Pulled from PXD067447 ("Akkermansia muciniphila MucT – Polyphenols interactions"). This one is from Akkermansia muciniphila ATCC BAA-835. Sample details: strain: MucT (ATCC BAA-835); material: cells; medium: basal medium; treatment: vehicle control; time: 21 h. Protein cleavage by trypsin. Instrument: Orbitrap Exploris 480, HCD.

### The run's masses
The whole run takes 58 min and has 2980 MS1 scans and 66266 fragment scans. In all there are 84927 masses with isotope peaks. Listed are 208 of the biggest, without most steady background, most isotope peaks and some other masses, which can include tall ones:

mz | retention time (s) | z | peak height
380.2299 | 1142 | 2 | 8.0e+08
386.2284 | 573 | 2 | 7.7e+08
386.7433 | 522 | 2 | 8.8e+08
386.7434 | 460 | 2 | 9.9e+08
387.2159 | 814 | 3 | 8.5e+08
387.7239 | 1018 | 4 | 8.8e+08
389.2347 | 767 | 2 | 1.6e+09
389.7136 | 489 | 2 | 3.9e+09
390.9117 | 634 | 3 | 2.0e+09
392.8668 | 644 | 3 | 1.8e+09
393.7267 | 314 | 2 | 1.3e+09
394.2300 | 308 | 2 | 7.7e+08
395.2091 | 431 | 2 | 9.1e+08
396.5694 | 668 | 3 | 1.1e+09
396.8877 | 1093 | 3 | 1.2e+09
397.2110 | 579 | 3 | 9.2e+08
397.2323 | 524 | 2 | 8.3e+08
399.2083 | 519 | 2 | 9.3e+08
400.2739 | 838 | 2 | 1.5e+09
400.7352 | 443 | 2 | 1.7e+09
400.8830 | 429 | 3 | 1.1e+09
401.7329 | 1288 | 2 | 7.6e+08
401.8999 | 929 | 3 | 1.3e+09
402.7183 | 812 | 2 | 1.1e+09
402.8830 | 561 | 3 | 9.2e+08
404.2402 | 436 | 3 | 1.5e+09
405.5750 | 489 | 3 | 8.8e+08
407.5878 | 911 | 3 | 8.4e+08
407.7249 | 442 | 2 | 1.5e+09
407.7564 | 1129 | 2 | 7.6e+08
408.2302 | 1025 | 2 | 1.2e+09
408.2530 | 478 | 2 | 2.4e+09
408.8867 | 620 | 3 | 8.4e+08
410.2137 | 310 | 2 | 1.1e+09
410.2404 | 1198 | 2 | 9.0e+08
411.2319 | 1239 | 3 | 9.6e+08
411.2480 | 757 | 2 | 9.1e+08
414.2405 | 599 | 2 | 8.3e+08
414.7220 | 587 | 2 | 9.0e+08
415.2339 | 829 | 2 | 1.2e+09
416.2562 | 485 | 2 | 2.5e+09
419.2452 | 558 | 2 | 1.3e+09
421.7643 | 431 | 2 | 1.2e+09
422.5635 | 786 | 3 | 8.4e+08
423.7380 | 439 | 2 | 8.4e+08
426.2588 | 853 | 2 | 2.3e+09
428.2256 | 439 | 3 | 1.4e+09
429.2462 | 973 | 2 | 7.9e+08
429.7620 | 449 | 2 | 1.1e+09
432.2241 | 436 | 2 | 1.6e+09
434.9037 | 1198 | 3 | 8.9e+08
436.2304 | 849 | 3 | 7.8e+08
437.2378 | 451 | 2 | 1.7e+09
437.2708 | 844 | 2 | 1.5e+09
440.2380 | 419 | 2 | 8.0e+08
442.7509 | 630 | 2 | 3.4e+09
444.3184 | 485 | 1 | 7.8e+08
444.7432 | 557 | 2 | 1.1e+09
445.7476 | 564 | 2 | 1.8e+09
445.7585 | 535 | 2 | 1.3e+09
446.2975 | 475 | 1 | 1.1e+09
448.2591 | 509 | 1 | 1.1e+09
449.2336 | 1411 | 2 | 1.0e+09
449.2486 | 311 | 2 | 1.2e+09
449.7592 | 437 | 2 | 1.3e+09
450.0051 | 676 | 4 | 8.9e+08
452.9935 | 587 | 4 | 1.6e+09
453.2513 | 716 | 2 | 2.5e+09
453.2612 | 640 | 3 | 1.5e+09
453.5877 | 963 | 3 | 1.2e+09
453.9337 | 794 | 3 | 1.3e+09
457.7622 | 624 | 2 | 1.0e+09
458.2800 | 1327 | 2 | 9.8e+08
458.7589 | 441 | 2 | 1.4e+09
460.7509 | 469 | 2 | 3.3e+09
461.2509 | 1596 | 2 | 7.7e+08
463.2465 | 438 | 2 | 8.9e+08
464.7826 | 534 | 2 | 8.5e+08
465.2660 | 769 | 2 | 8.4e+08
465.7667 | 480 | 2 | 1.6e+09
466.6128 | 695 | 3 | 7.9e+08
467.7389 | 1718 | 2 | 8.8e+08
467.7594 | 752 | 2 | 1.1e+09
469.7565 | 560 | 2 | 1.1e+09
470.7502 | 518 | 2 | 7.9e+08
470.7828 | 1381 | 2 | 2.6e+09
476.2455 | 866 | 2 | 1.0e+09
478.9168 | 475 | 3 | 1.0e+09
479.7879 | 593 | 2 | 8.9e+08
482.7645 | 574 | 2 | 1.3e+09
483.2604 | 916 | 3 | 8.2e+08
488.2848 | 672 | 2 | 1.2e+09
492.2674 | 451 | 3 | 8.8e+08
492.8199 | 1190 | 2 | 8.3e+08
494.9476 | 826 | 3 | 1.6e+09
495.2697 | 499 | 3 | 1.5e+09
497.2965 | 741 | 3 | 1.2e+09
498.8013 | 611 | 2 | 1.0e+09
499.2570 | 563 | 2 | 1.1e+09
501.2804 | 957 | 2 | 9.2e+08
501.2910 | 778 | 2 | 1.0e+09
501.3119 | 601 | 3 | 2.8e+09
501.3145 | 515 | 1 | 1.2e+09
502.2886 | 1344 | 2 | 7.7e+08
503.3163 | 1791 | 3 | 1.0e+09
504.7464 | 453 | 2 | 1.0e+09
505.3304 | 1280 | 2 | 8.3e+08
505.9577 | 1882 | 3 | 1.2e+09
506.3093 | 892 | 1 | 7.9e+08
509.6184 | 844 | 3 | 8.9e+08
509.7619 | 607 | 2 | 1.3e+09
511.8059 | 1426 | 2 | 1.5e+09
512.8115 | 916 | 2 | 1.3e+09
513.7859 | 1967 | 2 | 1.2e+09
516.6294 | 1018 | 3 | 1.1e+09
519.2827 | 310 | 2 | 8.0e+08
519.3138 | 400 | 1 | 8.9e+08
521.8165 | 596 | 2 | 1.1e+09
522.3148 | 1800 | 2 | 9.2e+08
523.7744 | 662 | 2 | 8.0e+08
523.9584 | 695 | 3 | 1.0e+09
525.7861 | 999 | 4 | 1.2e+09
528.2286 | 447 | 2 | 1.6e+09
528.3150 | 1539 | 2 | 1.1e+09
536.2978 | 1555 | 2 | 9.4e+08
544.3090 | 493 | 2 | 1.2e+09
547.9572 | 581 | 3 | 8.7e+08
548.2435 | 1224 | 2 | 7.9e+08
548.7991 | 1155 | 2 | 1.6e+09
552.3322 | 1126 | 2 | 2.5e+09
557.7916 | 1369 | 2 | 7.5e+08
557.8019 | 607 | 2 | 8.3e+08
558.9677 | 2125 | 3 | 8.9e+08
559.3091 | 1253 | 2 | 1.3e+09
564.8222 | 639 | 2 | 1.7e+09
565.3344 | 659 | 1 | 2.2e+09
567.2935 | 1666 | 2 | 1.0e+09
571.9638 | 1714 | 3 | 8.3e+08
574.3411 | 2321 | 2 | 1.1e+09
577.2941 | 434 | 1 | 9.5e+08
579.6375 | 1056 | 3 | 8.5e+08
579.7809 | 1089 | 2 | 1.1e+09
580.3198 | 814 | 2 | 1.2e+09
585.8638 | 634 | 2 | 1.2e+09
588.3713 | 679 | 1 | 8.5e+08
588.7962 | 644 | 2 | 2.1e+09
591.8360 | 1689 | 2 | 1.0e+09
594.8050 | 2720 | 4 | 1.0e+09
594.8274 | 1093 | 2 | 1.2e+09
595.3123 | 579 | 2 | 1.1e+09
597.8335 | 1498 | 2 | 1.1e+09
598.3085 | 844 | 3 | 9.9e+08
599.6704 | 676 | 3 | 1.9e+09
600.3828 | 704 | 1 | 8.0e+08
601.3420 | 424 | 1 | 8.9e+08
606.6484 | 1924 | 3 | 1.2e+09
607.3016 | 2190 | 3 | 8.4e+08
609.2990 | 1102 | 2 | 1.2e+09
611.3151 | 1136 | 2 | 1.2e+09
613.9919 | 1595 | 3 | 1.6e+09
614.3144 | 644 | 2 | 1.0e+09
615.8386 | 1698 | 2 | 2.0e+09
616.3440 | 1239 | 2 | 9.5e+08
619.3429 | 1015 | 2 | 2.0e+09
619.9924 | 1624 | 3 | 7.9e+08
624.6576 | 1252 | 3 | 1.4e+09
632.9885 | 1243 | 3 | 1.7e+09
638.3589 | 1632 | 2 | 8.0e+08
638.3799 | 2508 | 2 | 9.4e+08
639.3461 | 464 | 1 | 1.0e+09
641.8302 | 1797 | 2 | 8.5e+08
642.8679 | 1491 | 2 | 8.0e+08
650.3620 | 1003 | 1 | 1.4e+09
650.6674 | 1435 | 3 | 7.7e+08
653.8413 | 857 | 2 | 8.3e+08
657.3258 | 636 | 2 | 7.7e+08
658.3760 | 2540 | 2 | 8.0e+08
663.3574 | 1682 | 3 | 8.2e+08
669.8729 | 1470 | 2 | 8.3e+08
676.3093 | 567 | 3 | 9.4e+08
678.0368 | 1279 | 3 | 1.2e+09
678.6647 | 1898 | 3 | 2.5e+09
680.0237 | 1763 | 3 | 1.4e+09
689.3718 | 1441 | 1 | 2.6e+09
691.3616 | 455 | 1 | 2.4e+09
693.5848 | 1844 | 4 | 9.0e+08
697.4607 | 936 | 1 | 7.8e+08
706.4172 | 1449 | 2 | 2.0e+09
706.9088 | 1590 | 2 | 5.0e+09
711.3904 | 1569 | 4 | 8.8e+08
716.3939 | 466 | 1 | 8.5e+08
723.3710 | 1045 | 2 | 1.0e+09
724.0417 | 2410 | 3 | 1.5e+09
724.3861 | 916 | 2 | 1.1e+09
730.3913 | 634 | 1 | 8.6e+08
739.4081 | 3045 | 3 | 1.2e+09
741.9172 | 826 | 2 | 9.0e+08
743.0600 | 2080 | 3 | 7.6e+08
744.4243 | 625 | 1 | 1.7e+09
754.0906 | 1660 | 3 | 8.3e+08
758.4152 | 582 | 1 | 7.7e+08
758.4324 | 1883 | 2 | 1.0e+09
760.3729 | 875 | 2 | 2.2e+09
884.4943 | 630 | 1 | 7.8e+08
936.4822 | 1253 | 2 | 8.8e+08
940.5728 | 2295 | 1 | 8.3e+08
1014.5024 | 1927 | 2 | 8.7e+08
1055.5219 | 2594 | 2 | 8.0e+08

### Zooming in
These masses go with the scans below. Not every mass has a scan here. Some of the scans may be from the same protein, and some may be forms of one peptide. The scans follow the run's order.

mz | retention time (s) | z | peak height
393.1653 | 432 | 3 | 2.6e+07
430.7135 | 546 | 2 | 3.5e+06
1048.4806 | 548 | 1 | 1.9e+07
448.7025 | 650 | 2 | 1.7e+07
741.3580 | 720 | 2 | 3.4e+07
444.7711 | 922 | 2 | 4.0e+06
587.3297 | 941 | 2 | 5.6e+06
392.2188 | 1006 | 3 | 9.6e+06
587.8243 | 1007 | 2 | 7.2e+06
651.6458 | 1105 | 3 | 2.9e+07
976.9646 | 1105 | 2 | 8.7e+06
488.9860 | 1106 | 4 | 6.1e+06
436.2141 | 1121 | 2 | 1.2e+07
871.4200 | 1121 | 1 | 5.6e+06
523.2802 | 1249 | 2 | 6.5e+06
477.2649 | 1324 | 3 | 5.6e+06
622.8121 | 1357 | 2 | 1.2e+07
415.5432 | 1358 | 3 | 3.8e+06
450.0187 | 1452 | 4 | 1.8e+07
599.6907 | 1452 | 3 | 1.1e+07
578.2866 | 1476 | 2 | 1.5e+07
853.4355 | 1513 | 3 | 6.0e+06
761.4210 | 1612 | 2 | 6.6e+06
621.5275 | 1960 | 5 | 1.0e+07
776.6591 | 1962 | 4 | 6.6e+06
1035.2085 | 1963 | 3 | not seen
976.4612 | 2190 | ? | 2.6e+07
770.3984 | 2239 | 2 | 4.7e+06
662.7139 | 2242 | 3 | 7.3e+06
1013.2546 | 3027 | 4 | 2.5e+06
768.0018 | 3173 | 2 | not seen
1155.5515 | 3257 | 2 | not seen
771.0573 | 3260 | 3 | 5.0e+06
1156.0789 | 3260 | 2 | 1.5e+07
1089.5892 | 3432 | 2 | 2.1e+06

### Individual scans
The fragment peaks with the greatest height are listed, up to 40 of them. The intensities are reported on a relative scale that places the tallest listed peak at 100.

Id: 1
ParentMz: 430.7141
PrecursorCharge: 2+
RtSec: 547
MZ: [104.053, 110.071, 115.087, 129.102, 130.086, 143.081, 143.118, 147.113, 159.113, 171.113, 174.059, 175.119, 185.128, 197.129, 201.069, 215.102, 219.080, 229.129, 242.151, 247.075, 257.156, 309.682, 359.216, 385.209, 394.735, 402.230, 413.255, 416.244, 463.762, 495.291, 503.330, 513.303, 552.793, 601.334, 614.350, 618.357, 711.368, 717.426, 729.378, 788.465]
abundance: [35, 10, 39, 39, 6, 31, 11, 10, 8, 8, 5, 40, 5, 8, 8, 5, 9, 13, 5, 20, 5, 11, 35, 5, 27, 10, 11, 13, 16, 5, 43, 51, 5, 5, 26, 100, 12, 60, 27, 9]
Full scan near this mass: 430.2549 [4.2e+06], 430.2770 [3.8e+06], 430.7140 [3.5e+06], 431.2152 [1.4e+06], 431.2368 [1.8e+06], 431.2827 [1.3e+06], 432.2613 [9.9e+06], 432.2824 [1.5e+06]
Peaks accounted for: 147.113 -> y1 +K, 513.303 -> y5, 257.156 -> y5^2, 614.350 -> y6 +T, 729.378 -> y7 +D, 247.075 -> b2 +MD, 129.102 -> y1-H2O, 130.086 -> y1-NH3, 495.291 -> y5-H2O, 711.368 -> y7-H2O, 219.080 -> a2, 104.053 -> imm M
What it could be:
1) MDTPPTAK 0.99
Probably co-isolated: AAVDSLKR (2+), giving 143.081 -> b2, 175.119 -> y1, 242.151 -> b3, 503.330 -> y4, 618.357 -> y5, 717.426 -> y6, 788.465 -> y7

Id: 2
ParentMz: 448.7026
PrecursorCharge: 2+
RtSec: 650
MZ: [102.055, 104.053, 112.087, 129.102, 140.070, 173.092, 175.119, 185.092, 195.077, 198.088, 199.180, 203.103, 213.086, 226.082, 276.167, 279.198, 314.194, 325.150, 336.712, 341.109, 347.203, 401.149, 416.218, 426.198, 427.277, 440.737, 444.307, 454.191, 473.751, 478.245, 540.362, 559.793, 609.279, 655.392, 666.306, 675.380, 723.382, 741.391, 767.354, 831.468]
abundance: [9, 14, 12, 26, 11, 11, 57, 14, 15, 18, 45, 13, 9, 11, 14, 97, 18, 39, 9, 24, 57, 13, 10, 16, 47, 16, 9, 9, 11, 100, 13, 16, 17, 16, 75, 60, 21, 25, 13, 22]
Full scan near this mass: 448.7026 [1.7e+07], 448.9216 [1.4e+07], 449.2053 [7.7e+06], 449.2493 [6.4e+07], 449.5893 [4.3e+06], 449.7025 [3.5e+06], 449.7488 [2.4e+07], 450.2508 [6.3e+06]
Peaks accounted for: 175.119 -> y1 +R, 276.167 -> y2 +T, 347.203 -> y3 +A, 478.245 -> y4 +M, 609.279 -> y5 +M, 666.306 -> y6 +G, 767.354 -> y7 +T, 213.086 -> b2-H2O, 401.149 -> b4-H2O, 102.055 -> a1, 203.103 -> a2, 173.092 -> internal AT, 104.053 -> imm M, 112.087 -> imm R-NH3
What it could be:
1) ETGMMATR 0.99

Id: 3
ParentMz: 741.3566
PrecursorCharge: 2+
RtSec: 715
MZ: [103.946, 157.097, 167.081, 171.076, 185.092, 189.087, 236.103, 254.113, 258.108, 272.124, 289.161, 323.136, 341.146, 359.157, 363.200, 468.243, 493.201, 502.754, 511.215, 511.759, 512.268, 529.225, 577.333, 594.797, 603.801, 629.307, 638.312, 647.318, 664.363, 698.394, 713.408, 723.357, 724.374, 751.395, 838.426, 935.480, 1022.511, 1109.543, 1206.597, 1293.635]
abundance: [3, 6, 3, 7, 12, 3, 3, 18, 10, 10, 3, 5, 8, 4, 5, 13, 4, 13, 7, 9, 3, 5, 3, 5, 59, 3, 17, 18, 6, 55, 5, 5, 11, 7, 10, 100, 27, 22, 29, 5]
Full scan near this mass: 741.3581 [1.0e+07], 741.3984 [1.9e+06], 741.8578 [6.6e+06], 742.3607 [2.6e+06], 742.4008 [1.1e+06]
Peaks accounted for: 363.200 -> y3 +TSR, 577.333 -> y5 +TL, 664.363 -> y6 +S, 751.395 -> y7 +S, 838.426 -> y8 +S, 935.480 -> y9 +P, 468.243 -> y9^2, 1022.511 -> y10 +S, 511.759 -> y10^2, 1109.543 -> y11 +S, 1206.597 -> y12 +P, 603.801 -> y12^2, 1293.635 -> y13 +S, 647.318 -> y13^2, 189.087 -> b2 +TS, 502.754 -> y10-H2O^2, 594.797 -> y12-H2O^2, 638.312 -> y13-H2O^2, 171.076 -> b2-H2O, 258.108 -> b3-H2O, 529.225 -> b6-H2O, 157.097 -> internal SP-CO, 167.081 -> internal SP-H2O, 185.092 -> internal SP, 254.113 -> internal SSP-H2O, 272.124 -> internal SSP, 359.157 -> internal SSPS
What it could be:
1) TSSPSSPSSSTLTSR 0.99

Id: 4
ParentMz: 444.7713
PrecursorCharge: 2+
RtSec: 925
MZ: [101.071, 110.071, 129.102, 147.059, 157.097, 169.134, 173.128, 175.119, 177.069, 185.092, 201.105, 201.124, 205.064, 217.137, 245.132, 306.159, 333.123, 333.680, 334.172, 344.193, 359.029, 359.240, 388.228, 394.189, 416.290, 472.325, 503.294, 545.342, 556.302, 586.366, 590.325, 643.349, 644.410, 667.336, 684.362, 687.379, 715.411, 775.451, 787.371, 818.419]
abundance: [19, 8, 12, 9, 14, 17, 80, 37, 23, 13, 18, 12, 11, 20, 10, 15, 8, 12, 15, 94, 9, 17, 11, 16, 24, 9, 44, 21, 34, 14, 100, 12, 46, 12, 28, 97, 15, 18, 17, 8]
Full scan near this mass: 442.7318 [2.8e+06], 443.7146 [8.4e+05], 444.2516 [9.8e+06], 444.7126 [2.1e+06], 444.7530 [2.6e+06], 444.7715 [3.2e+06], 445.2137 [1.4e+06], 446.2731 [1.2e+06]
Peaks accounted for: 175.119 -> y1 +R, 545.342 -> y4 +EKL, 644.410 -> y5 +V, 775.451 -> y6 +M, 388.228 -> y6^2, 245.132 -> b2 +LM, 217.137 -> a2
What it could be:
1) LMVEKLR 0.99
Probably co-isolated: ACENIIAR (2+), giving 359.240 -> y3, 472.325 -> y4, 586.366 -> y5, 715.411 -> y6, 818.419 -> y7

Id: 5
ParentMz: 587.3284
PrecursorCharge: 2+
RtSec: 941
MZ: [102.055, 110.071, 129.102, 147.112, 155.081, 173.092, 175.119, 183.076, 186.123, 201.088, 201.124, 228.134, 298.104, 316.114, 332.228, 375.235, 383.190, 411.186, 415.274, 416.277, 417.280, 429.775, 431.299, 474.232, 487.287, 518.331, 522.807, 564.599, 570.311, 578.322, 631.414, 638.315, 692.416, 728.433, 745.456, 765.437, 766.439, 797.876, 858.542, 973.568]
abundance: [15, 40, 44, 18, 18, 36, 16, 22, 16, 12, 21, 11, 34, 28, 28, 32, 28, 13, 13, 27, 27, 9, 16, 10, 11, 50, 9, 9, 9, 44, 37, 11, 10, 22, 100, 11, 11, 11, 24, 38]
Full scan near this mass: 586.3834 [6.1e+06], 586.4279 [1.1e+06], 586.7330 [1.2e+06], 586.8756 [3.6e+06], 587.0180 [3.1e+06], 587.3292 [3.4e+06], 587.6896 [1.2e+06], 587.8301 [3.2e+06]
Peaks accounted for: 147.112 -> y1 +K, 332.228 -> y3 +GK, 431.299 -> y4 +V, 518.331 -> y5 +S, 631.414 -> y6 +L, 745.456 -> y7 +N, 858.542 -> y8 +I, 429.775 -> y8^2, 973.568 -> y9 +D, 487.287 -> y9^2, 522.807 -> y10^2 +A, 201.088 -> b2 +EA, 316.114 -> b3 +D, 129.102 -> y1-H2O, 728.433 -> y7-NH3, 183.076 -> b2-H2O, 298.104 -> b3-H2O, 411.186 -> b4-H2O, 638.315 -> b6-H2O, 102.055 -> a1, 173.092 -> a2, 578.322 -> precursor-H2O^2, 186.123 -> internal GK, 201.124 -> internal LS, 228.134 -> internal IN
What it could be:
1) EADINLSVGKK 0.99

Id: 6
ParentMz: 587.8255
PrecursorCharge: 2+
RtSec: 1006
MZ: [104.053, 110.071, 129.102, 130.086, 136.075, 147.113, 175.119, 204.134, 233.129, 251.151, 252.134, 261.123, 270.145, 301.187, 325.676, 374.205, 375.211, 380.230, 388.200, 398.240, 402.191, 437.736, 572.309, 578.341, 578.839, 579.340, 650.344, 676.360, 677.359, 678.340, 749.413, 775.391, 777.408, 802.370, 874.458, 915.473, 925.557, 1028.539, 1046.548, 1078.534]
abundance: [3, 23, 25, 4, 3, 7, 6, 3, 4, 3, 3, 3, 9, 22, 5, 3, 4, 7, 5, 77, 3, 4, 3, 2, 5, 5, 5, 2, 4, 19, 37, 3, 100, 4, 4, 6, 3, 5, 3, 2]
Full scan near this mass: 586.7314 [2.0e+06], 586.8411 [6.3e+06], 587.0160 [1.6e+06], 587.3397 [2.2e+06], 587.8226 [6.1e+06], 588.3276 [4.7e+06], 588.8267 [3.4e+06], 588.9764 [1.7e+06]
Peaks accounted for: 147.113 -> y1 +K, 204.134 -> y2 +G, 301.187 -> y3 +P, 398.240 -> y4 +P, 402.191 -> b3 +MNR, 678.340 -> b5 +YL, 777.408 -> b6 +V, 874.458 -> b7 +P, 437.736 -> b7^2, 1028.539 -> b9 +PG, 129.102 -> y1-H2O, 130.086 -> y1-NH3, 380.230 -> y4-H2O, 650.344 -> a5, 749.413 -> a6, 252.134 -> internal PPG, 104.053 -> imm M, 136.075 -> imm Y
What it could be:
1) MNRYLVPPGK 0.99

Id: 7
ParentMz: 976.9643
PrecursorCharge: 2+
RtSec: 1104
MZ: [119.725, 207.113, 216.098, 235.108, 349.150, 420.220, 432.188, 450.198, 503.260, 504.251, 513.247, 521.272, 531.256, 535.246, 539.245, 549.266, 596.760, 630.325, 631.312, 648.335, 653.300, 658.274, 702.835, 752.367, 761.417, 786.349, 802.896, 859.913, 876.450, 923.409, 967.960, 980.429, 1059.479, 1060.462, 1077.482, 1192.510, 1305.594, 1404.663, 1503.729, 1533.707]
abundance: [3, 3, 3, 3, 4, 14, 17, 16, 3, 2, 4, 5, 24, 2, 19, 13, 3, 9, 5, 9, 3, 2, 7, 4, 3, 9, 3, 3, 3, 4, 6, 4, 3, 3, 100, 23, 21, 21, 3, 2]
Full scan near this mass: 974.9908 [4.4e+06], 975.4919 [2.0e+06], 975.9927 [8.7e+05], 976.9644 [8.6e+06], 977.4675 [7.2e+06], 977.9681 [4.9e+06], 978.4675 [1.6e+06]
Peaks accounted for: 420.220 -> y4, 535.246 -> y5 +D, 786.349 -> y8 +GGH, 923.409 -> y9 +H, 980.429 -> y10 +G, 1077.482 -> y11 +P, 539.245 -> y11^2, 1192.510 -> y12 +D, 596.760 -> y12^2, 1305.594 -> y13 +I, 653.300 -> y13^2, 1404.663 -> y14 +V, 702.835 -> y14^2, 1503.729 -> y15 +V, 752.367 -> y15^2, 802.896 -> y16^2 +T, 859.913 -> y17^2 +N, 235.108 -> b2 +SF, 349.150 -> b3 +N, 450.198 -> b4 +T, 549.266 -> b5 +V, 648.335 -> b6 +V, 761.417 -> b7 +I, 876.450 -> b8 +D, 1533.707 -> b15, 1059.479 -> y11-H2O, 1060.462 -> y11-NH3, 432.188 -> b4-H2O, 531.256 -> b5-H2O, 630.325 -> b6-H2O, 631.312 -> b6-NH3, 207.113 -> a2, 521.272 -> a5, 967.960 -> precursor-H2O^2, 216.098 -> internal NT
What it could be:
1) SFNTVVIDPGHGGHDSGTR 0.99

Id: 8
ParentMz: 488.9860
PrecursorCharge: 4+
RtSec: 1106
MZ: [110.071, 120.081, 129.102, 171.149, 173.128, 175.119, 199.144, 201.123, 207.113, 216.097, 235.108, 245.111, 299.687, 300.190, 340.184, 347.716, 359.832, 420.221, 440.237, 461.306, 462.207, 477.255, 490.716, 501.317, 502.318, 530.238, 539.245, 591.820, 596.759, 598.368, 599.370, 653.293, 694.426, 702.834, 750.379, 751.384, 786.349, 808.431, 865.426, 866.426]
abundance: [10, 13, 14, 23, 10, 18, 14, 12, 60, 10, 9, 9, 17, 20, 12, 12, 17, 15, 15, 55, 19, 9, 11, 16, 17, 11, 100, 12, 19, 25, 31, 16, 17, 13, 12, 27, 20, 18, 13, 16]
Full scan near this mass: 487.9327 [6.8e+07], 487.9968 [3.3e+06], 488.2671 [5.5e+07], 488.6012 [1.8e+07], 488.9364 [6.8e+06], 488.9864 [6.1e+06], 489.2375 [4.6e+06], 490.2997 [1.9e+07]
The same neutral mass as scan 7, at another charge and at about the same time. Recurring here: that scan's b2, y4, y8, y11^2, y12^2 and y14^2.
Peaks accounted for: 175.119 -> y1 +R, 420.221 -> y4 +SGT, 786.349 -> y8, 462.207 -> y9^2 +H, 490.716 -> y10^2 +G, 539.245 -> y11^2 +P, 359.832 -> y11^3, 596.759 -> y12^2 +D, 702.834 -> y14^2 +VI, 235.108 -> b2 +SF, 530.238 -> y11-H2O^2, 207.113 -> a2, 171.149 -> internal VV-CO, 173.128 -> internal TV-CO, 199.144 -> internal VV, 201.123 -> internal TV, 216.097 -> internal NT, 300.190 -> internal TVV, 110.071 -> imm H, 120.081 -> imm F
What it could be:
1) SFNTVVIDPGHGGHDSGTR 0.99

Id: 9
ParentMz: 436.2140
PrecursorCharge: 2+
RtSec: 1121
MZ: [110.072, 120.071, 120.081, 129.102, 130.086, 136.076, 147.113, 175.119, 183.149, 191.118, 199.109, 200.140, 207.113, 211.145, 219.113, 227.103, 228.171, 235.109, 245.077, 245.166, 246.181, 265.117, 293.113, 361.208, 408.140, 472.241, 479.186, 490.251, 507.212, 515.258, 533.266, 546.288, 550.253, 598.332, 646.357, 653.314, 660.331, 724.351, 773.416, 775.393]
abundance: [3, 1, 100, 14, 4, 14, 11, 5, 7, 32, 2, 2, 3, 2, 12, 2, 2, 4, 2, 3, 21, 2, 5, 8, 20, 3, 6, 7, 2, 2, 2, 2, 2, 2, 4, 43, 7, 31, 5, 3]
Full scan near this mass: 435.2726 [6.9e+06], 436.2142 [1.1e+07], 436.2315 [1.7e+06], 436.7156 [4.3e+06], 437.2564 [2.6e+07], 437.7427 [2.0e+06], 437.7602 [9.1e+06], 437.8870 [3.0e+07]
Peaks accounted for: 147.113 -> y1 +K, 246.181 -> y2 +V, 361.208 -> y3 +D, 490.251 -> y4 +E, 653.314 -> y5 +Y, 724.351 -> y6 +A, 219.113 -> b2 +FA, 129.102 -> y1-H2O, 130.086 -> y1-NH3, 228.171 -> y2-H2O, 472.241 -> y4-H2O, 191.118 -> a2, 207.113 -> internal AY-CO, 235.109 -> internal AY, 245.077 -> internal ED, 265.117 -> internal YE-CO, 293.113 -> internal YE, 408.140 -> internal YED, 507.212 -> internal YEDV, 120.081 -> imm F, 136.076 -> imm Y
What it could be:
1) FAYEDVK 0.99

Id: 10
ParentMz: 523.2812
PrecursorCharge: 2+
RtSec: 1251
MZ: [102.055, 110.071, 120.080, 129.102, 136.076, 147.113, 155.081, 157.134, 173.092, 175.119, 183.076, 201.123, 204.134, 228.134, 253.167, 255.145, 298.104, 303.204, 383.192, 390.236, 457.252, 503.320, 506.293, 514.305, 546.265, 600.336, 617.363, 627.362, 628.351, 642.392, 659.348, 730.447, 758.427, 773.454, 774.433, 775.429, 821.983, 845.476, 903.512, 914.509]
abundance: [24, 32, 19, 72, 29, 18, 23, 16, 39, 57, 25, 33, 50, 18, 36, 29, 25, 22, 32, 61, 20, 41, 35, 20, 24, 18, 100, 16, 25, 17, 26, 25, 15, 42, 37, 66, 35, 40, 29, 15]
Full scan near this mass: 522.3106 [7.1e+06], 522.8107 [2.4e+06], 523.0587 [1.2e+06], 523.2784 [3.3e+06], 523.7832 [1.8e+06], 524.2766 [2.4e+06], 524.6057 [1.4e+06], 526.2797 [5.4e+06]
Compared with scan 5, the neutral mass is about 128.09 Da lighter. The peaks in common include scan 5's y1. Shifted by that mass: that scan's y3 to 204.134 (y2 here), y4 to 303.204 (y3 here), y5 to 390.236 (y4 here), y6 to 503.320 (y5 here), y7 to 617.363 (y6 here).
Peaks accounted for: 147.113 -> y1 +K, 204.134 -> y2 +G, 303.204 -> y3 +V, 390.236 -> y4 +S, 503.320 -> y5 +L, 617.363 -> y6 +N, 730.447 -> y7 +I, 845.476 -> y8 +D, 129.102 -> y1-H2O, 600.336 -> y6-NH3, 183.076 -> b2-H2O, 298.104 -> b3-H2O, 102.055 -> a1, 173.092 -> a2
What it could be:
1) EADINLSVGK 0.99

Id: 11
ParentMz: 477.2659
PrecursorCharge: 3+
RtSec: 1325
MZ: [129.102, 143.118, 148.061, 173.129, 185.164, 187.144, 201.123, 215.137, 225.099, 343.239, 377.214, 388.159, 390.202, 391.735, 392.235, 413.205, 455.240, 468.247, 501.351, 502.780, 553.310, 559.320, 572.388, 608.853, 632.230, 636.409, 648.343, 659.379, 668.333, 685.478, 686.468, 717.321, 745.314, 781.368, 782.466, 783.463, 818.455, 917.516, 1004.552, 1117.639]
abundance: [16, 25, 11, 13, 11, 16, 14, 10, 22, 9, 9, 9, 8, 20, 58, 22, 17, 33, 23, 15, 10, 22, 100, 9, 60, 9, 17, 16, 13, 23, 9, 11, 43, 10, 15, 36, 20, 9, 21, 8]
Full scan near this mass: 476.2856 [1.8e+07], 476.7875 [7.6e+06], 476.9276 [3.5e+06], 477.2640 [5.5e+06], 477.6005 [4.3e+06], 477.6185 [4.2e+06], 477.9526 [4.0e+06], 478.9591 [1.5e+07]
Peaks accounted for: 501.351 -> y4, 572.388 -> y5 +A, 685.478 -> y6 +I, 343.239 -> y6^2, 225.099 -> b2 +SH, 388.159 -> b3 +Y, 632.230 -> b5 +ED, 745.314 -> b6 +I, 129.102 -> y1-H2O, 717.321 -> a6
What it could be:
1) SHYEDIIAVRVK 0.99
Probably co-isolated: ITVLSVGDGKWKK (3+), giving 215.137 -> b2, 818.455 -> y7, 917.516 -> y8, 1004.552 -> y9, 1117.639 -> y10

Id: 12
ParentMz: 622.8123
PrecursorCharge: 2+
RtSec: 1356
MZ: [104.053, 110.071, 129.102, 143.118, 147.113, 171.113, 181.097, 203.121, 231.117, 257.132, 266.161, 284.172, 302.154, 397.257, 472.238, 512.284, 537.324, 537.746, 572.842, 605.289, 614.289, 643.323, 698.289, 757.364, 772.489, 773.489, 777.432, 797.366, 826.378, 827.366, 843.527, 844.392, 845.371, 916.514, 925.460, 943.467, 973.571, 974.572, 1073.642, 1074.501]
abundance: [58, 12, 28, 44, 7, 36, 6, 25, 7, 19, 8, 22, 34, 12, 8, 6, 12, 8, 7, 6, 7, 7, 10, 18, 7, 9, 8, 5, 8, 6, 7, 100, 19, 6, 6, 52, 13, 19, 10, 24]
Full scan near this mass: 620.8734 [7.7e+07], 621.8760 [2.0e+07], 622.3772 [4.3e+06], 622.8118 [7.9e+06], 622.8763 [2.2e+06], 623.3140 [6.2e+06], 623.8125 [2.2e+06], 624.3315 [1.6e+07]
Peaks accounted for: 147.113 -> y1 +K, 284.172 -> y2 +H, 397.257 -> y3 +L, 512.284 -> y4 +D, 643.323 -> y5 +M, 757.364 -> y6 +N, 844.392 -> y7 +S, 943.467 -> y8 +V, 472.238 -> y8^2, 1074.501 -> y9 +M, 171.113 -> b2 +GL, 302.154 -> b3 +M, 129.102 -> y1-H2O, 266.161 -> y2-H2O, 826.378 -> y7-H2O, 827.366 -> y7-NH3, 925.460 -> y8-H2O, 143.118 -> a2, 614.289 -> precursor-NH3^2, 203.121 -> internal MV-CO, 231.117 -> internal MV, 104.053 -> imm M, 110.071 -> imm H
What it could be:
1) GLMVSNMDLHK 0.99

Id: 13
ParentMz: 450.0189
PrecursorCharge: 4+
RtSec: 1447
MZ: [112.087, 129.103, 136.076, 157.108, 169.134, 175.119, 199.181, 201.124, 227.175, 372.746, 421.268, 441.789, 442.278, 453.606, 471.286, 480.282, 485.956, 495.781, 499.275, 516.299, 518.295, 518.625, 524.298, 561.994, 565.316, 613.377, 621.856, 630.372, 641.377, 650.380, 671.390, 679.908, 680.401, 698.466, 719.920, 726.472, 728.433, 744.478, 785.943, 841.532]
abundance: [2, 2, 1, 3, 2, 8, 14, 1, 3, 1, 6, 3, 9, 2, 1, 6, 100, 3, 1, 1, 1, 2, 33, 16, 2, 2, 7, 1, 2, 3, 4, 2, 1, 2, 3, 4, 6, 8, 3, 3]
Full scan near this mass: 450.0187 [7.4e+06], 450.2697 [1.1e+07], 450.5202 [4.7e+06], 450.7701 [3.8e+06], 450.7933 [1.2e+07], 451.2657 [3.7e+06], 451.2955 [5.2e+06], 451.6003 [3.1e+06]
Peaks accounted for: 175.119 -> y1 +R, 516.299 -> y4 +ANR, 495.781 -> y8^2, 630.372 -> y10^2 +LR, 679.908 -> y11^2 +V, 453.606 -> y11^3, 728.433 -> y12^2 +P, 485.956 -> y12^3, 785.943 -> y13^2 +D, 524.298 -> y13^3, 561.994 -> y14^3 +I, 227.175 -> b2 +II, 641.377 -> b11^2, 157.108 -> y1-H2O, 499.275 -> y4-NH3, 565.316 -> y9-NH3^2, 621.856 -> y10-NH3^2, 671.390 -> y11-NH3^2, 719.920 -> y12-NH3^2, 199.181 -> a2, 112.087 -> imm R-NH3, 136.076 -> imm Y
What it could be:
1) IIDPVLRPTYIANRR 0.99

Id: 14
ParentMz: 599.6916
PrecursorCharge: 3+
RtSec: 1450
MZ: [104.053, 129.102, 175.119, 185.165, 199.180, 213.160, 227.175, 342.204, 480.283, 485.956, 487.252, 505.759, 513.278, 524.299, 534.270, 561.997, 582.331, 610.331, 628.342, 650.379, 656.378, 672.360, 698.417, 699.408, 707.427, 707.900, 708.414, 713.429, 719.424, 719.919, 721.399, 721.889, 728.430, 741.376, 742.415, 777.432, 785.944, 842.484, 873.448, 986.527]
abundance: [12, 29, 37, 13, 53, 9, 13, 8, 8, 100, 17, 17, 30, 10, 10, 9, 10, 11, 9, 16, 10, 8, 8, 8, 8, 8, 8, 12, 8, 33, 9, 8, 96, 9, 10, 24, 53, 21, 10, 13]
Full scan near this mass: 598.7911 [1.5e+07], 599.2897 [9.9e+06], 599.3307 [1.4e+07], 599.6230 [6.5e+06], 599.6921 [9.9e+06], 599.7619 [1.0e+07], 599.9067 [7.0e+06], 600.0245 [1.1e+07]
Same neutral mass as scan 13, at another charge and at about the same time. Shared peaks include that scan's b2, y1, y12^2, y12^3, y13^2, y13^3 and y14^3.
Peaks accounted for: 175.119 -> y1 +R, 728.430 -> y12^2, 485.956 -> y12^3, 785.944 -> y13^2 +D, 524.299 -> y13^3, 842.484 -> y14^2 +I, 561.997 -> y14^3, 227.175 -> b2 +II, 342.204 -> b3 +D, 719.424 -> y12-H2O^2, 719.919 -> y12-NH3^2, 777.432 -> y13-NH3^2, 199.180 -> a2, 185.165 -> internal VL-CO, 213.160 -> internal VL
What it could be:
1) IIDPVLRPTYIANRR 0.90

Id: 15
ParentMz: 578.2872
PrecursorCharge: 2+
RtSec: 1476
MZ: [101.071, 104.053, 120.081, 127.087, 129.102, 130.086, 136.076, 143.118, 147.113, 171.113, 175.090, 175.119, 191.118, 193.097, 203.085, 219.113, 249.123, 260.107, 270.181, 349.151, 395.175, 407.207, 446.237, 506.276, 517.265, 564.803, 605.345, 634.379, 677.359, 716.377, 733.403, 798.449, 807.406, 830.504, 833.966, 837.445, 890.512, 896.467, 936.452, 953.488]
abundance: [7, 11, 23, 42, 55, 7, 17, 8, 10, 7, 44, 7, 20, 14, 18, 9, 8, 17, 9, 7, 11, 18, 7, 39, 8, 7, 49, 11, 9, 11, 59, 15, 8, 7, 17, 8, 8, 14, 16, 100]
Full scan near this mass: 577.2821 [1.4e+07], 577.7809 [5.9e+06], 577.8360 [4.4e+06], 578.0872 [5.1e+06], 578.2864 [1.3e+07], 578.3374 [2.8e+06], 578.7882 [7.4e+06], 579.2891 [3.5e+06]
Peaks accounted for: 175.119 -> y1 +R, 407.207 -> y3 +MT, 506.276 -> y4 +V, 605.345 -> y5 +V, 733.403 -> y6 +Q, 896.467 -> y7 +Y, 953.488 -> y8 +G, 203.085 -> b2 +AM, 260.107 -> b3 +G, 716.377 -> y6-NH3, 175.090 -> a2, 349.151 -> internal GYQ, 101.071 -> imm Q, 104.053 -> imm M, 136.076 -> imm Y
What it could be:
1) AMGYQVVMTR 0.99

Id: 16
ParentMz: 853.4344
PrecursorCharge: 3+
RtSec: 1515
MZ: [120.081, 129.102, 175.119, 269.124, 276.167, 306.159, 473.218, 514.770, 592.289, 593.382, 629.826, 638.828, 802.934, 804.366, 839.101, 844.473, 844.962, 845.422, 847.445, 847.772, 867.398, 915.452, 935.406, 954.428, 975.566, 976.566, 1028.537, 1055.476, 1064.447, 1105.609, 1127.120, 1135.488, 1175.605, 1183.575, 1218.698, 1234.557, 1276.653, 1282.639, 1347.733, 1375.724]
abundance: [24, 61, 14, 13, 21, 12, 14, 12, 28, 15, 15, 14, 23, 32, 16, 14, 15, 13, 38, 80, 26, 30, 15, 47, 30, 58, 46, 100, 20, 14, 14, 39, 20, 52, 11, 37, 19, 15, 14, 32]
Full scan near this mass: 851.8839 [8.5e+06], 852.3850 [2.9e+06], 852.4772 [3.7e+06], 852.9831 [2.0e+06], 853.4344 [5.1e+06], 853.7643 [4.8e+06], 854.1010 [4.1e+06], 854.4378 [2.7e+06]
Peaks accounted for: 175.119 -> y1 +R, 276.167 -> y2 +T, 867.398 -> y7, 954.428 -> y8 +S, 1055.476 -> y9 +T, 1183.575 -> y10 +K, 592.289 -> y10^2, 1282.639 -> y11 +V, 915.452 -> b9, 1028.537 -> b10 +L, 514.770 -> b10^2, 1175.605 -> b11 +F, 1276.653 -> b12 +T, 638.828 -> b12^2, 1375.724 -> b13 +V, 802.934 -> b15^2 +KT, 629.826 -> b12-H2O^2, 1347.733 -> a13, 120.081 -> imm F
What it could be:
1) SVVRDEATGLFTVKTSGQNYETR 0.90

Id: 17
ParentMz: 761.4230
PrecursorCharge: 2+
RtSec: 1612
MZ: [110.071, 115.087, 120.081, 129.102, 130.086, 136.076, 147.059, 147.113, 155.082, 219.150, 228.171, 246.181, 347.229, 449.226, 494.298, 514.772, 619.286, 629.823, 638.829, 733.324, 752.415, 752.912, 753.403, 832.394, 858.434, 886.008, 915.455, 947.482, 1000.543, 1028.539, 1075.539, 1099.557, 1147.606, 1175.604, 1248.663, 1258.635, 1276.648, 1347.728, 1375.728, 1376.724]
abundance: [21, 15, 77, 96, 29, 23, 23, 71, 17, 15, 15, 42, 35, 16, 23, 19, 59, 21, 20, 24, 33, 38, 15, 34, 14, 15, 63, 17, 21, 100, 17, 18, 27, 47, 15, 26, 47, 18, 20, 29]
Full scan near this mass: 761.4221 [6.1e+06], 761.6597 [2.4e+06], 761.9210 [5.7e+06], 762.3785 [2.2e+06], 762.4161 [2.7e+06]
Against scan 16, the neutral mass is about 1036.45 Da lighter. Shared peaks include that scan's b9, b10, b10^2, b11, b12, b12^2 and b13. Moved by the same mass: scan 16's y11 to 246.181 (y2 here).
Peaks accounted for: 147.113 -> y1 +K, 246.181 -> y2 +V, 347.229 -> y3 +T, 494.298 -> y4 +F, 858.434 -> b8, 915.455 -> b9 +G, 1028.539 -> b10 +L, 514.772 -> b10^2, 1175.604 -> b11 +F, 1276.648 -> b12 +T, 638.829 -> b12^2, 1375.728 -> b13 +V, 129.102 -> y1-H2O, 130.086 -> y1-NH3, 228.171 -> y2-H2O, 449.226 -> b9-H2O^2, 1258.635 -> b12-H2O, 629.823 -> b12-H2O^2, 1000.543 -> a10, 1147.606 -> a11, 1248.663 -> a12, 1347.728 -> a13, 752.415 -> precursor-H2O^2, 752.912 -> precursor-NH3^2, 120.081 -> imm F, 1376.724 -> b13 13C
What it could be:
1) SVVRDEATGLFTVK 0.90

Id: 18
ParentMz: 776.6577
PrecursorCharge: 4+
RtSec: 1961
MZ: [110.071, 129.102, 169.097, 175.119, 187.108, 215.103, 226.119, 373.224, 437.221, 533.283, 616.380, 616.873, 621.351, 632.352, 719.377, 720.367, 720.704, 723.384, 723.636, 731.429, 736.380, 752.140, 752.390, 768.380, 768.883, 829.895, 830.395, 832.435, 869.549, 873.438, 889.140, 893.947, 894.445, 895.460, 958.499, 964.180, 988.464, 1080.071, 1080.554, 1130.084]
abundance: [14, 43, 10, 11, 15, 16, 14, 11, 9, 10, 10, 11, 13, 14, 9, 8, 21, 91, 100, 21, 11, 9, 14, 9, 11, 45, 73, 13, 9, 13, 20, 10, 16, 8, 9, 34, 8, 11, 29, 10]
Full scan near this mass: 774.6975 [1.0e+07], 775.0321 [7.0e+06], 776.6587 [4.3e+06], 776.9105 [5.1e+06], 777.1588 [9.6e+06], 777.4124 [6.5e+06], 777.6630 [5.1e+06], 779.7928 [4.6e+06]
Peaks accounted for: 175.119 -> y1 +R, 621.351 -> y4 +FLW, 736.380 -> y5 +D, 873.438 -> y6 +H, 437.221 -> y6^2, 988.464 -> y7 +D, 829.895 -> y13^2, 893.947 -> y14^2 +K, 720.367 -> y17^3 +PFK, 215.103 -> b2 +VD, 187.108 -> a2, 373.224 -> internal PFK, 533.283 -> internal PQGLH, 632.352 -> internal PQGLHV, 110.071 -> imm H, 720.704 -> y17^3 13C, 830.395 -> y13^2 13C, 894.445 -> y14^2 13C
What it could be:
1) VDPQGLHVVPFKKPTTEELDHDFLWR 0.90

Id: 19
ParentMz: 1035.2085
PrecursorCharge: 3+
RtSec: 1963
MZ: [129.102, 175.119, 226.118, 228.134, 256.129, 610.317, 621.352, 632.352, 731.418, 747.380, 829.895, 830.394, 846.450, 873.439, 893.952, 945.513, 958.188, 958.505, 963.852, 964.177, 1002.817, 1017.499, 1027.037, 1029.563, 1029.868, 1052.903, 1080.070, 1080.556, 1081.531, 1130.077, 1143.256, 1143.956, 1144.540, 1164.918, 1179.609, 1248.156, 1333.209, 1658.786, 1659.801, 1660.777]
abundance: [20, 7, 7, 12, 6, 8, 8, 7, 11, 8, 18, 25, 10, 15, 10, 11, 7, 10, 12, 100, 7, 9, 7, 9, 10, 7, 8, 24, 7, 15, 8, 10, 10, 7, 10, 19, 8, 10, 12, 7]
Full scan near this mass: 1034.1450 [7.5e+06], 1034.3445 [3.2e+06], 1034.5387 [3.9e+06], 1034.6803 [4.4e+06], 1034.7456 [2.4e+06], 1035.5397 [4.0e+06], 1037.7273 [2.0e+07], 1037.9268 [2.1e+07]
Same neutral mass as scan 18, at another charge and at about the same time. Recurring here: that scan's y1, y4, y6, y13^2 and y14^2.
Peaks accounted for: 175.119 -> y1 +R, 621.352 -> y4 +FLW, 873.439 -> y6 +HD, 1658.786 -> y13, 829.895 -> y13^2, 893.952 -> y14^2 +K, 610.317 -> b6, 747.380 -> b7 +H, 846.450 -> b8 +V, 945.513 -> b9 +V, 632.352 -> internal PQGLHV, 830.394 -> y13^2 13C, 1659.801 -> y13 13C
What it could be:
1) VDPQGLHVVPFKKPTTEELDHDFLWR 0.90

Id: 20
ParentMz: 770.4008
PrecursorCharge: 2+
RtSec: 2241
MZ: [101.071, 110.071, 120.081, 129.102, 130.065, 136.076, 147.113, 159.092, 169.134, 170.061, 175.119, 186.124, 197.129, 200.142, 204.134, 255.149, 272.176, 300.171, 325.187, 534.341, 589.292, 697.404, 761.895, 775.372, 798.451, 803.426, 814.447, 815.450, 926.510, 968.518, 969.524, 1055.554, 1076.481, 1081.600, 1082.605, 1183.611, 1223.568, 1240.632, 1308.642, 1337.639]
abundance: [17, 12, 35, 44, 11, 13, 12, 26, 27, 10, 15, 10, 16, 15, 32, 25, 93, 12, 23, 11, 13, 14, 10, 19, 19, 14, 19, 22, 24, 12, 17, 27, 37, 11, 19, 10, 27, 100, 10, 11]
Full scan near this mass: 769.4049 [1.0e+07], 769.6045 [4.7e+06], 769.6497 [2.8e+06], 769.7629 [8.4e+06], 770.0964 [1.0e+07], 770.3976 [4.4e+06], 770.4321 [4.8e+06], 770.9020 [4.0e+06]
Peaks accounted for: 175.119 -> y1 +R, 534.341 -> y4 +FLV, 697.404 -> y5 +Y, 798.451 -> y6 +T, 926.510 -> y7 +Q, 1055.554 -> y8 +E, 1183.611 -> y9 +Q, 1240.632 -> y10 +G, 300.171 -> b2 +WI, 272.176 -> a2, 761.895 -> precursor-NH3^2, 101.071 -> imm Q, 120.081 -> imm F, 136.076 -> imm Y, 159.092 -> imm W
What it could be:
1) WIGQEQTYFLVR 0.99
Probably co-isolated: VPASQIFAPGLPVQVTIKDQQA (3+), giving 197.129 -> b2, 589.292 -> y5, 803.426 -> y7, 814.447 -> b8, 968.518 -> b10, 1081.600 -> b11

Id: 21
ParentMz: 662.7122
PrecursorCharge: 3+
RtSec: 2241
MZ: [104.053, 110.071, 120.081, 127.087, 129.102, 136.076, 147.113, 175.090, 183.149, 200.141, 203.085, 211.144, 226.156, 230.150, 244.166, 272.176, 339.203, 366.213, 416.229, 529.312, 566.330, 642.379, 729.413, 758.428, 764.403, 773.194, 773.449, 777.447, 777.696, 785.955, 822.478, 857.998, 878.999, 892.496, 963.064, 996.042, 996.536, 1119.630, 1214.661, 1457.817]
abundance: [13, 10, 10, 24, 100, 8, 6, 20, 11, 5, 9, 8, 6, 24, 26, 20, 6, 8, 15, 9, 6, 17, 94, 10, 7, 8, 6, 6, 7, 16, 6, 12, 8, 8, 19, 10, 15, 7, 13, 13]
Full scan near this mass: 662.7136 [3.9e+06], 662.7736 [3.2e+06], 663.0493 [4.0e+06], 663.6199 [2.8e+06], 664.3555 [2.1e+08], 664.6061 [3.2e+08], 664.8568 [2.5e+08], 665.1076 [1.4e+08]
Peaks accounted for: 147.113 -> y1 +K, 244.166 -> y2 +P, 764.403 -> y6, 892.496 -> y7 +K, 1119.630 -> y9 +NL, 1457.817 -> y12 +PLQ, 729.413 -> y12^2, 785.955 -> y13^2 +I, 878.999 -> y14^2 +W, 230.150 -> b2 +TK, 416.229 -> b3 +W, 529.312 -> b4 +I, 129.102 -> y1-H2O, 226.156 -> y2-H2O, 777.447 -> y13-NH3^2, 183.149 -> internal IP-CO, 211.144 -> internal IP, 339.203 -> internal PLQ, 566.330 -> internal PLQNL, 104.053 -> imm M, 120.081 -> imm F
What it could be:
1) TKWIPLQNLKLEMFPK 0.75
2) TKWIPLQNIKLEMFPK 0.20
Leucine and isoleucine cannot be told apart here.

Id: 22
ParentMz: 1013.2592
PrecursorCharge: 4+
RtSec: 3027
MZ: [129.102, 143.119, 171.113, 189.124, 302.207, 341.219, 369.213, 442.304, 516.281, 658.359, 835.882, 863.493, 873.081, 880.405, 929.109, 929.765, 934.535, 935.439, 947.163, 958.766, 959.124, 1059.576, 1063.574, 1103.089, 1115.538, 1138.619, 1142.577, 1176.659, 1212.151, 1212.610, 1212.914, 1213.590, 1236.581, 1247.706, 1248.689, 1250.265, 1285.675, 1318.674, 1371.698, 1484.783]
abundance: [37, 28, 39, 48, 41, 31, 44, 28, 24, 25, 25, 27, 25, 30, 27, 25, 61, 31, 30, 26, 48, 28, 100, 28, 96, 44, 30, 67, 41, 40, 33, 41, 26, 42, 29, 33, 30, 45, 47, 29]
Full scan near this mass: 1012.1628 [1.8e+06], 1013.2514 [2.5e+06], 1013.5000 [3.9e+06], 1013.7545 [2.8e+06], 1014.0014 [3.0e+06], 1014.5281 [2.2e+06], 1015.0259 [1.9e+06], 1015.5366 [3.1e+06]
Peaks accounted for: 189.124 -> y2 +GL, 302.207 -> y3 +L, 863.493 -> y7, 934.535 -> y8 +A, 1063.574 -> y9 +E, 1176.659 -> y10 +I, 1247.706 -> y11 +A, 369.213 -> b4, 516.281 -> b5 +F, 658.359 -> b7 +AA, 1115.538 -> b12, 1250.265 -> b36^3, 171.113 -> a2, 341.219 -> a4
What it could be:
1) TPGLFAAGDVADPHYRQAISSAGMGC[Propionamide]SAAIEAERYLLGL 0.30

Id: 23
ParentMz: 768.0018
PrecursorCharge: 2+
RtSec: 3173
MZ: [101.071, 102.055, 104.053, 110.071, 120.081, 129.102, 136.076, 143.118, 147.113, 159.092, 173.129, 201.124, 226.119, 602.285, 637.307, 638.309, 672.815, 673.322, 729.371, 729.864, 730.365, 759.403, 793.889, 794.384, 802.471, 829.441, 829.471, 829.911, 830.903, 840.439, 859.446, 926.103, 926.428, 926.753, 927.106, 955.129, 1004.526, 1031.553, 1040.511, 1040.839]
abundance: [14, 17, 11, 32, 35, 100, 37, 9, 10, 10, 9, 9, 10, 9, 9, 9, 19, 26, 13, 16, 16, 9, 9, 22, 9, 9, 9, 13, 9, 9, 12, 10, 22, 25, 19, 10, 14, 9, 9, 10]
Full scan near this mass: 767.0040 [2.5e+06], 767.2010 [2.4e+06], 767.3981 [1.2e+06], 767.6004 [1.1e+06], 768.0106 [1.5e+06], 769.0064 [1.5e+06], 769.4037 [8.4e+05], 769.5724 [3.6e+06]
Peaks accounted for: none
What it could be: no peptide assigned

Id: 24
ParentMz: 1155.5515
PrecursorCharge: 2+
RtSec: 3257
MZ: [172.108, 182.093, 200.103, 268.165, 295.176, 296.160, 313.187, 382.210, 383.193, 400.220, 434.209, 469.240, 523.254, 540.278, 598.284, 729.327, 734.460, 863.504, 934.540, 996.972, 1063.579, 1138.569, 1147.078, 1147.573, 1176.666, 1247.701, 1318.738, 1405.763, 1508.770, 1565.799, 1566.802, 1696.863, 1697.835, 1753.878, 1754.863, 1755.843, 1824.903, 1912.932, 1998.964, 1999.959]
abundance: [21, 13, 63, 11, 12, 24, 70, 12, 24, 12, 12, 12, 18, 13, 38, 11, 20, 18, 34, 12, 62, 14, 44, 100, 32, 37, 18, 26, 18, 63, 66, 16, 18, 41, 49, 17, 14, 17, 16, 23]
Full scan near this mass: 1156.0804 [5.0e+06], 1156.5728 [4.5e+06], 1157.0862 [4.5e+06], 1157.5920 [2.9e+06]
Peaks accounted for: 734.460 -> y6, 863.504 -> y7 +E, 934.540 -> y8 +A, 1063.579 -> y9 +E, 1176.666 -> y10 +I, 1247.701 -> y11 +A, 1318.738 -> y12 +A, 1405.763 -> y13 +S, 1508.770 -> y14 +C, 1565.799 -> y15 +G, 296.160 -> b3 +[Gln->pyro-Glu]-QAI, 383.193 -> b4 +S, 598.284 -> b7 +SAG, 523.254 -> b6-H2O, 268.165 -> a3, 1566.802 -> y15 13C
What it could be:
1) [Gln->pyro-Glu]-QAISSAGM[Oxidation]GCSAAIEAERYLLGL 0.90

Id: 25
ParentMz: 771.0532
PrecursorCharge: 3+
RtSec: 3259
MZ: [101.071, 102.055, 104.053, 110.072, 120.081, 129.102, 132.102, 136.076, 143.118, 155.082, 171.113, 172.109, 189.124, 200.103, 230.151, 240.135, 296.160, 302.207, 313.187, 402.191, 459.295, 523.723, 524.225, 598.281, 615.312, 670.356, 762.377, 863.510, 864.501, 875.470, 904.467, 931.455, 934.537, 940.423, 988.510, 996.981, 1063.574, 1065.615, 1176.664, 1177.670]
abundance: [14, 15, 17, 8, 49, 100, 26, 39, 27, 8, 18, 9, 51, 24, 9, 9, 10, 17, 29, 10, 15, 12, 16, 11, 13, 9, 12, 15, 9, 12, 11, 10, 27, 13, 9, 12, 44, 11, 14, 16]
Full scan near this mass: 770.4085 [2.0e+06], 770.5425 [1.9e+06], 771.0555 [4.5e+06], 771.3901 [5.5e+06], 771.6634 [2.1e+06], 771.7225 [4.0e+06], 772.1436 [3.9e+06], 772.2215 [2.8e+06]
Relative to scan 24, the neutral mass is about 1.05 Da heavier. Shared peaks include that scan's y8, y9 and y10.
Peaks accounted for: 132.102 -> y1 +L, 189.124 -> y2 +G, 302.207 -> y3 +L, 934.537 -> y8, 1063.574 -> y9 +E, 1176.664 -> y10 +I, 200.103 -> b2 +QA, 313.187 -> b3 +I, 615.312 -> b7, 171.113 -> y2-H2O, 296.160 -> b3-NH3, 598.281 -> b7-NH3, 940.423 -> b19-NH3^2, 101.071 -> a1, 172.109 -> a2, 102.055 -> imm E, 104.053 -> imm M, 136.076 -> imm Y, 1177.670 -> y10 13C
What it could be:
1) QAISSAGMGCSAAIEAERYLLGL 0.90

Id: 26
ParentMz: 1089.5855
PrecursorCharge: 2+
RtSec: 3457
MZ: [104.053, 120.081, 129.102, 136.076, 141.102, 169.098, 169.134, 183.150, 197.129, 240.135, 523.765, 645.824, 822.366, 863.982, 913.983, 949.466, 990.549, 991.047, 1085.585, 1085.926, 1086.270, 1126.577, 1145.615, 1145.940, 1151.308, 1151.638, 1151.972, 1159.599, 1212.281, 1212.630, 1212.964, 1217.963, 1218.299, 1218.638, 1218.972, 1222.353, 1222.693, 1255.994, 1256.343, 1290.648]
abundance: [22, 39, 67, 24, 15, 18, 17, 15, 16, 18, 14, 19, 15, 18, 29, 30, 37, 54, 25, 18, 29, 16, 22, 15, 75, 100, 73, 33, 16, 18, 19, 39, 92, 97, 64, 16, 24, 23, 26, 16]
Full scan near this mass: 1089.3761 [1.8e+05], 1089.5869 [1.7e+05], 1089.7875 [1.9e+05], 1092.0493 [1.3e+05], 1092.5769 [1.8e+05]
Peaks accounted for: none
What it could be: no reliable match

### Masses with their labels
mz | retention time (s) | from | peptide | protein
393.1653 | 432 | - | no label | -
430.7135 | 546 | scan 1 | MDTPPTAK | Nudix hydrolase domain-containing protein (B2UNT5)
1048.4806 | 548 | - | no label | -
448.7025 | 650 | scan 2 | ETGMMATR | Thioredoxin reductase (B2URK9)
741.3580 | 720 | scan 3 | TSSPSSPSSSTLTSR | Nudix hydrolase domain-containing protein (B2UNT5)
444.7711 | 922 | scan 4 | LMVEKLR | Nudix hydrolase domain-containing protein (B2UNT5)
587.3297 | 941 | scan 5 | EADINLSVGKK | N-acetylmuramoyl-L-alanine amidase (B2UPW6)
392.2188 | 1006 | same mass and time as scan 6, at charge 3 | MNRYLVPPGK | Nudix hydrolase domain-containing protein (B2UNT5)
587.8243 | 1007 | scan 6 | MNRYLVPPGK | Nudix hydrolase domain-containing protein (B2UNT5)
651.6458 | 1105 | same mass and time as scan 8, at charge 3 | SFNTVVIDPGHGGHDSGTR | N-acetylmuramoyl-L-alanine amidase (B2UPW6)
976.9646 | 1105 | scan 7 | SFNTVVIDPGHGGHDSGTR | N-acetylmuramoyl-L-alanine amidase (B2UPW6)
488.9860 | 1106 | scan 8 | SFNTVVIDPGHGGHDSGTR | N-acetylmuramoyl-L-alanine amidase (B2UPW6)
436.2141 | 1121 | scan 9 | FAYEDVK | Thioredoxin reductase (B2URK9)
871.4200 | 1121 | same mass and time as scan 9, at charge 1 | FAYEDVK | Thioredoxin reductase (B2URK9)
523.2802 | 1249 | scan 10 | EADINLSVGK | N-acetylmuramoyl-L-alanine amidase (B2UPW6)
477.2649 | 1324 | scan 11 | SHYEDIIAVRVK | Nudix hydrolase domain-containing protein (B2UNT5)
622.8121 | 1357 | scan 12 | GLMVSNMDLHK | N-acetylmuramoyl-L-alanine amidase (B2UPW6)
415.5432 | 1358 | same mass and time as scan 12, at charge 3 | GLMVSNMDLHK | N-acetylmuramoyl-L-alanine amidase (B2UPW6)
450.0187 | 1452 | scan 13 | IIDPVLRPTYIANRR | N-acetylmuramoyl-L-alanine amidase (B2UPW6)
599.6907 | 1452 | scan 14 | IIDPVLRPTYIANRR | N-acetylmuramoyl-L-alanine amidase (B2UPW6)
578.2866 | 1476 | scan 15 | AMGYQVVMTR | N-acetylmuramoyl-L-alanine amidase (B2UPW6)
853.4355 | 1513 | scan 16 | SVVRDEATGLFTVKTSGQNYETR | Thioredoxin reductase (B2URK9)
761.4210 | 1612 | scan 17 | SVVRDEATGLFTVK | Thioredoxin reductase (B2URK9)
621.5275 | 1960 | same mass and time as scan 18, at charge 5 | VDPQGLHVVPFKKPTTEELDHDFLWR | Nudix hydrolase domain-containing protein (B2UNT5)
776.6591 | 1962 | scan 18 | VDPQGLHVVPFKKPTTEELDHDFLWR | Nudix hydrolase domain-containing protein (B2UNT5)
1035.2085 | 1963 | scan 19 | VDPQGLHVVPFKKPTTEELDHDFLWR | Nudix hydrolase domain-containing protein (B2UNT5)
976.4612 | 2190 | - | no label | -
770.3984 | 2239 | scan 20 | WIGQEQTYFLVR | Nudix hydrolase domain-containing protein (B2UNT5)
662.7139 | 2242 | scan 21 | TKWIPLQNLKLEMFPK (I or L uncertain) | Nudix hydrolase domain-containing protein (B2UNT5)
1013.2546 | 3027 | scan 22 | TPGLFAAGDVADPHYRQAISSAGMGC[Propionamide]SAAIEAERYLLGL (only a guess) | Thioredoxin reductase (B2URK9), if the peptide is right
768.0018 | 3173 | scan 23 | no label | -
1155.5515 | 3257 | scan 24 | [Gln->pyro-Glu]-QAISSAGM[Oxidation]GCSAAIEAERYLLGL | Thioredoxin reductase (B2URK9)
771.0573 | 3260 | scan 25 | QAISSAGMGCSAAIEAERYLLGL | Thioredoxin reductase (B2URK9)
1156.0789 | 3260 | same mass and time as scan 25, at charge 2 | QAISSAGMGCSAAIEAERYLLGL | Thioredoxin reductase (B2URK9)
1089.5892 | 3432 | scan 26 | no label | -

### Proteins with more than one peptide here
- Scans 1, 3, 4, 6, 11, 18, 19, 20 and 21: 8 peptides of Nudix hydrolase domain-containing protein (Amuc_0467, B2UNT5). These scans cover residues 1-8, 92-103, 122-137, 164-178, 180-189, 260-285, 302-313 and 421-427 of its 447 residues.
- Scans 2, 9, 16, 17, 24 and 25: 5 peptides of Thioredoxin reductase (Amuc_1269, B2URK9). These scans cover residues 76-105, 263-270 and 287-309 of its 309 residues. Scan 22 may belong here too.
- Scans 5, 7, 8, 10, 12, 13, 14 and 15: 6 peptides of N-acetylmuramoyl-L-alanine amidase (Amuc_0664, B2UPW6). These scans cover residues 100-144, 150-160 and 167-176 of its 339 residues.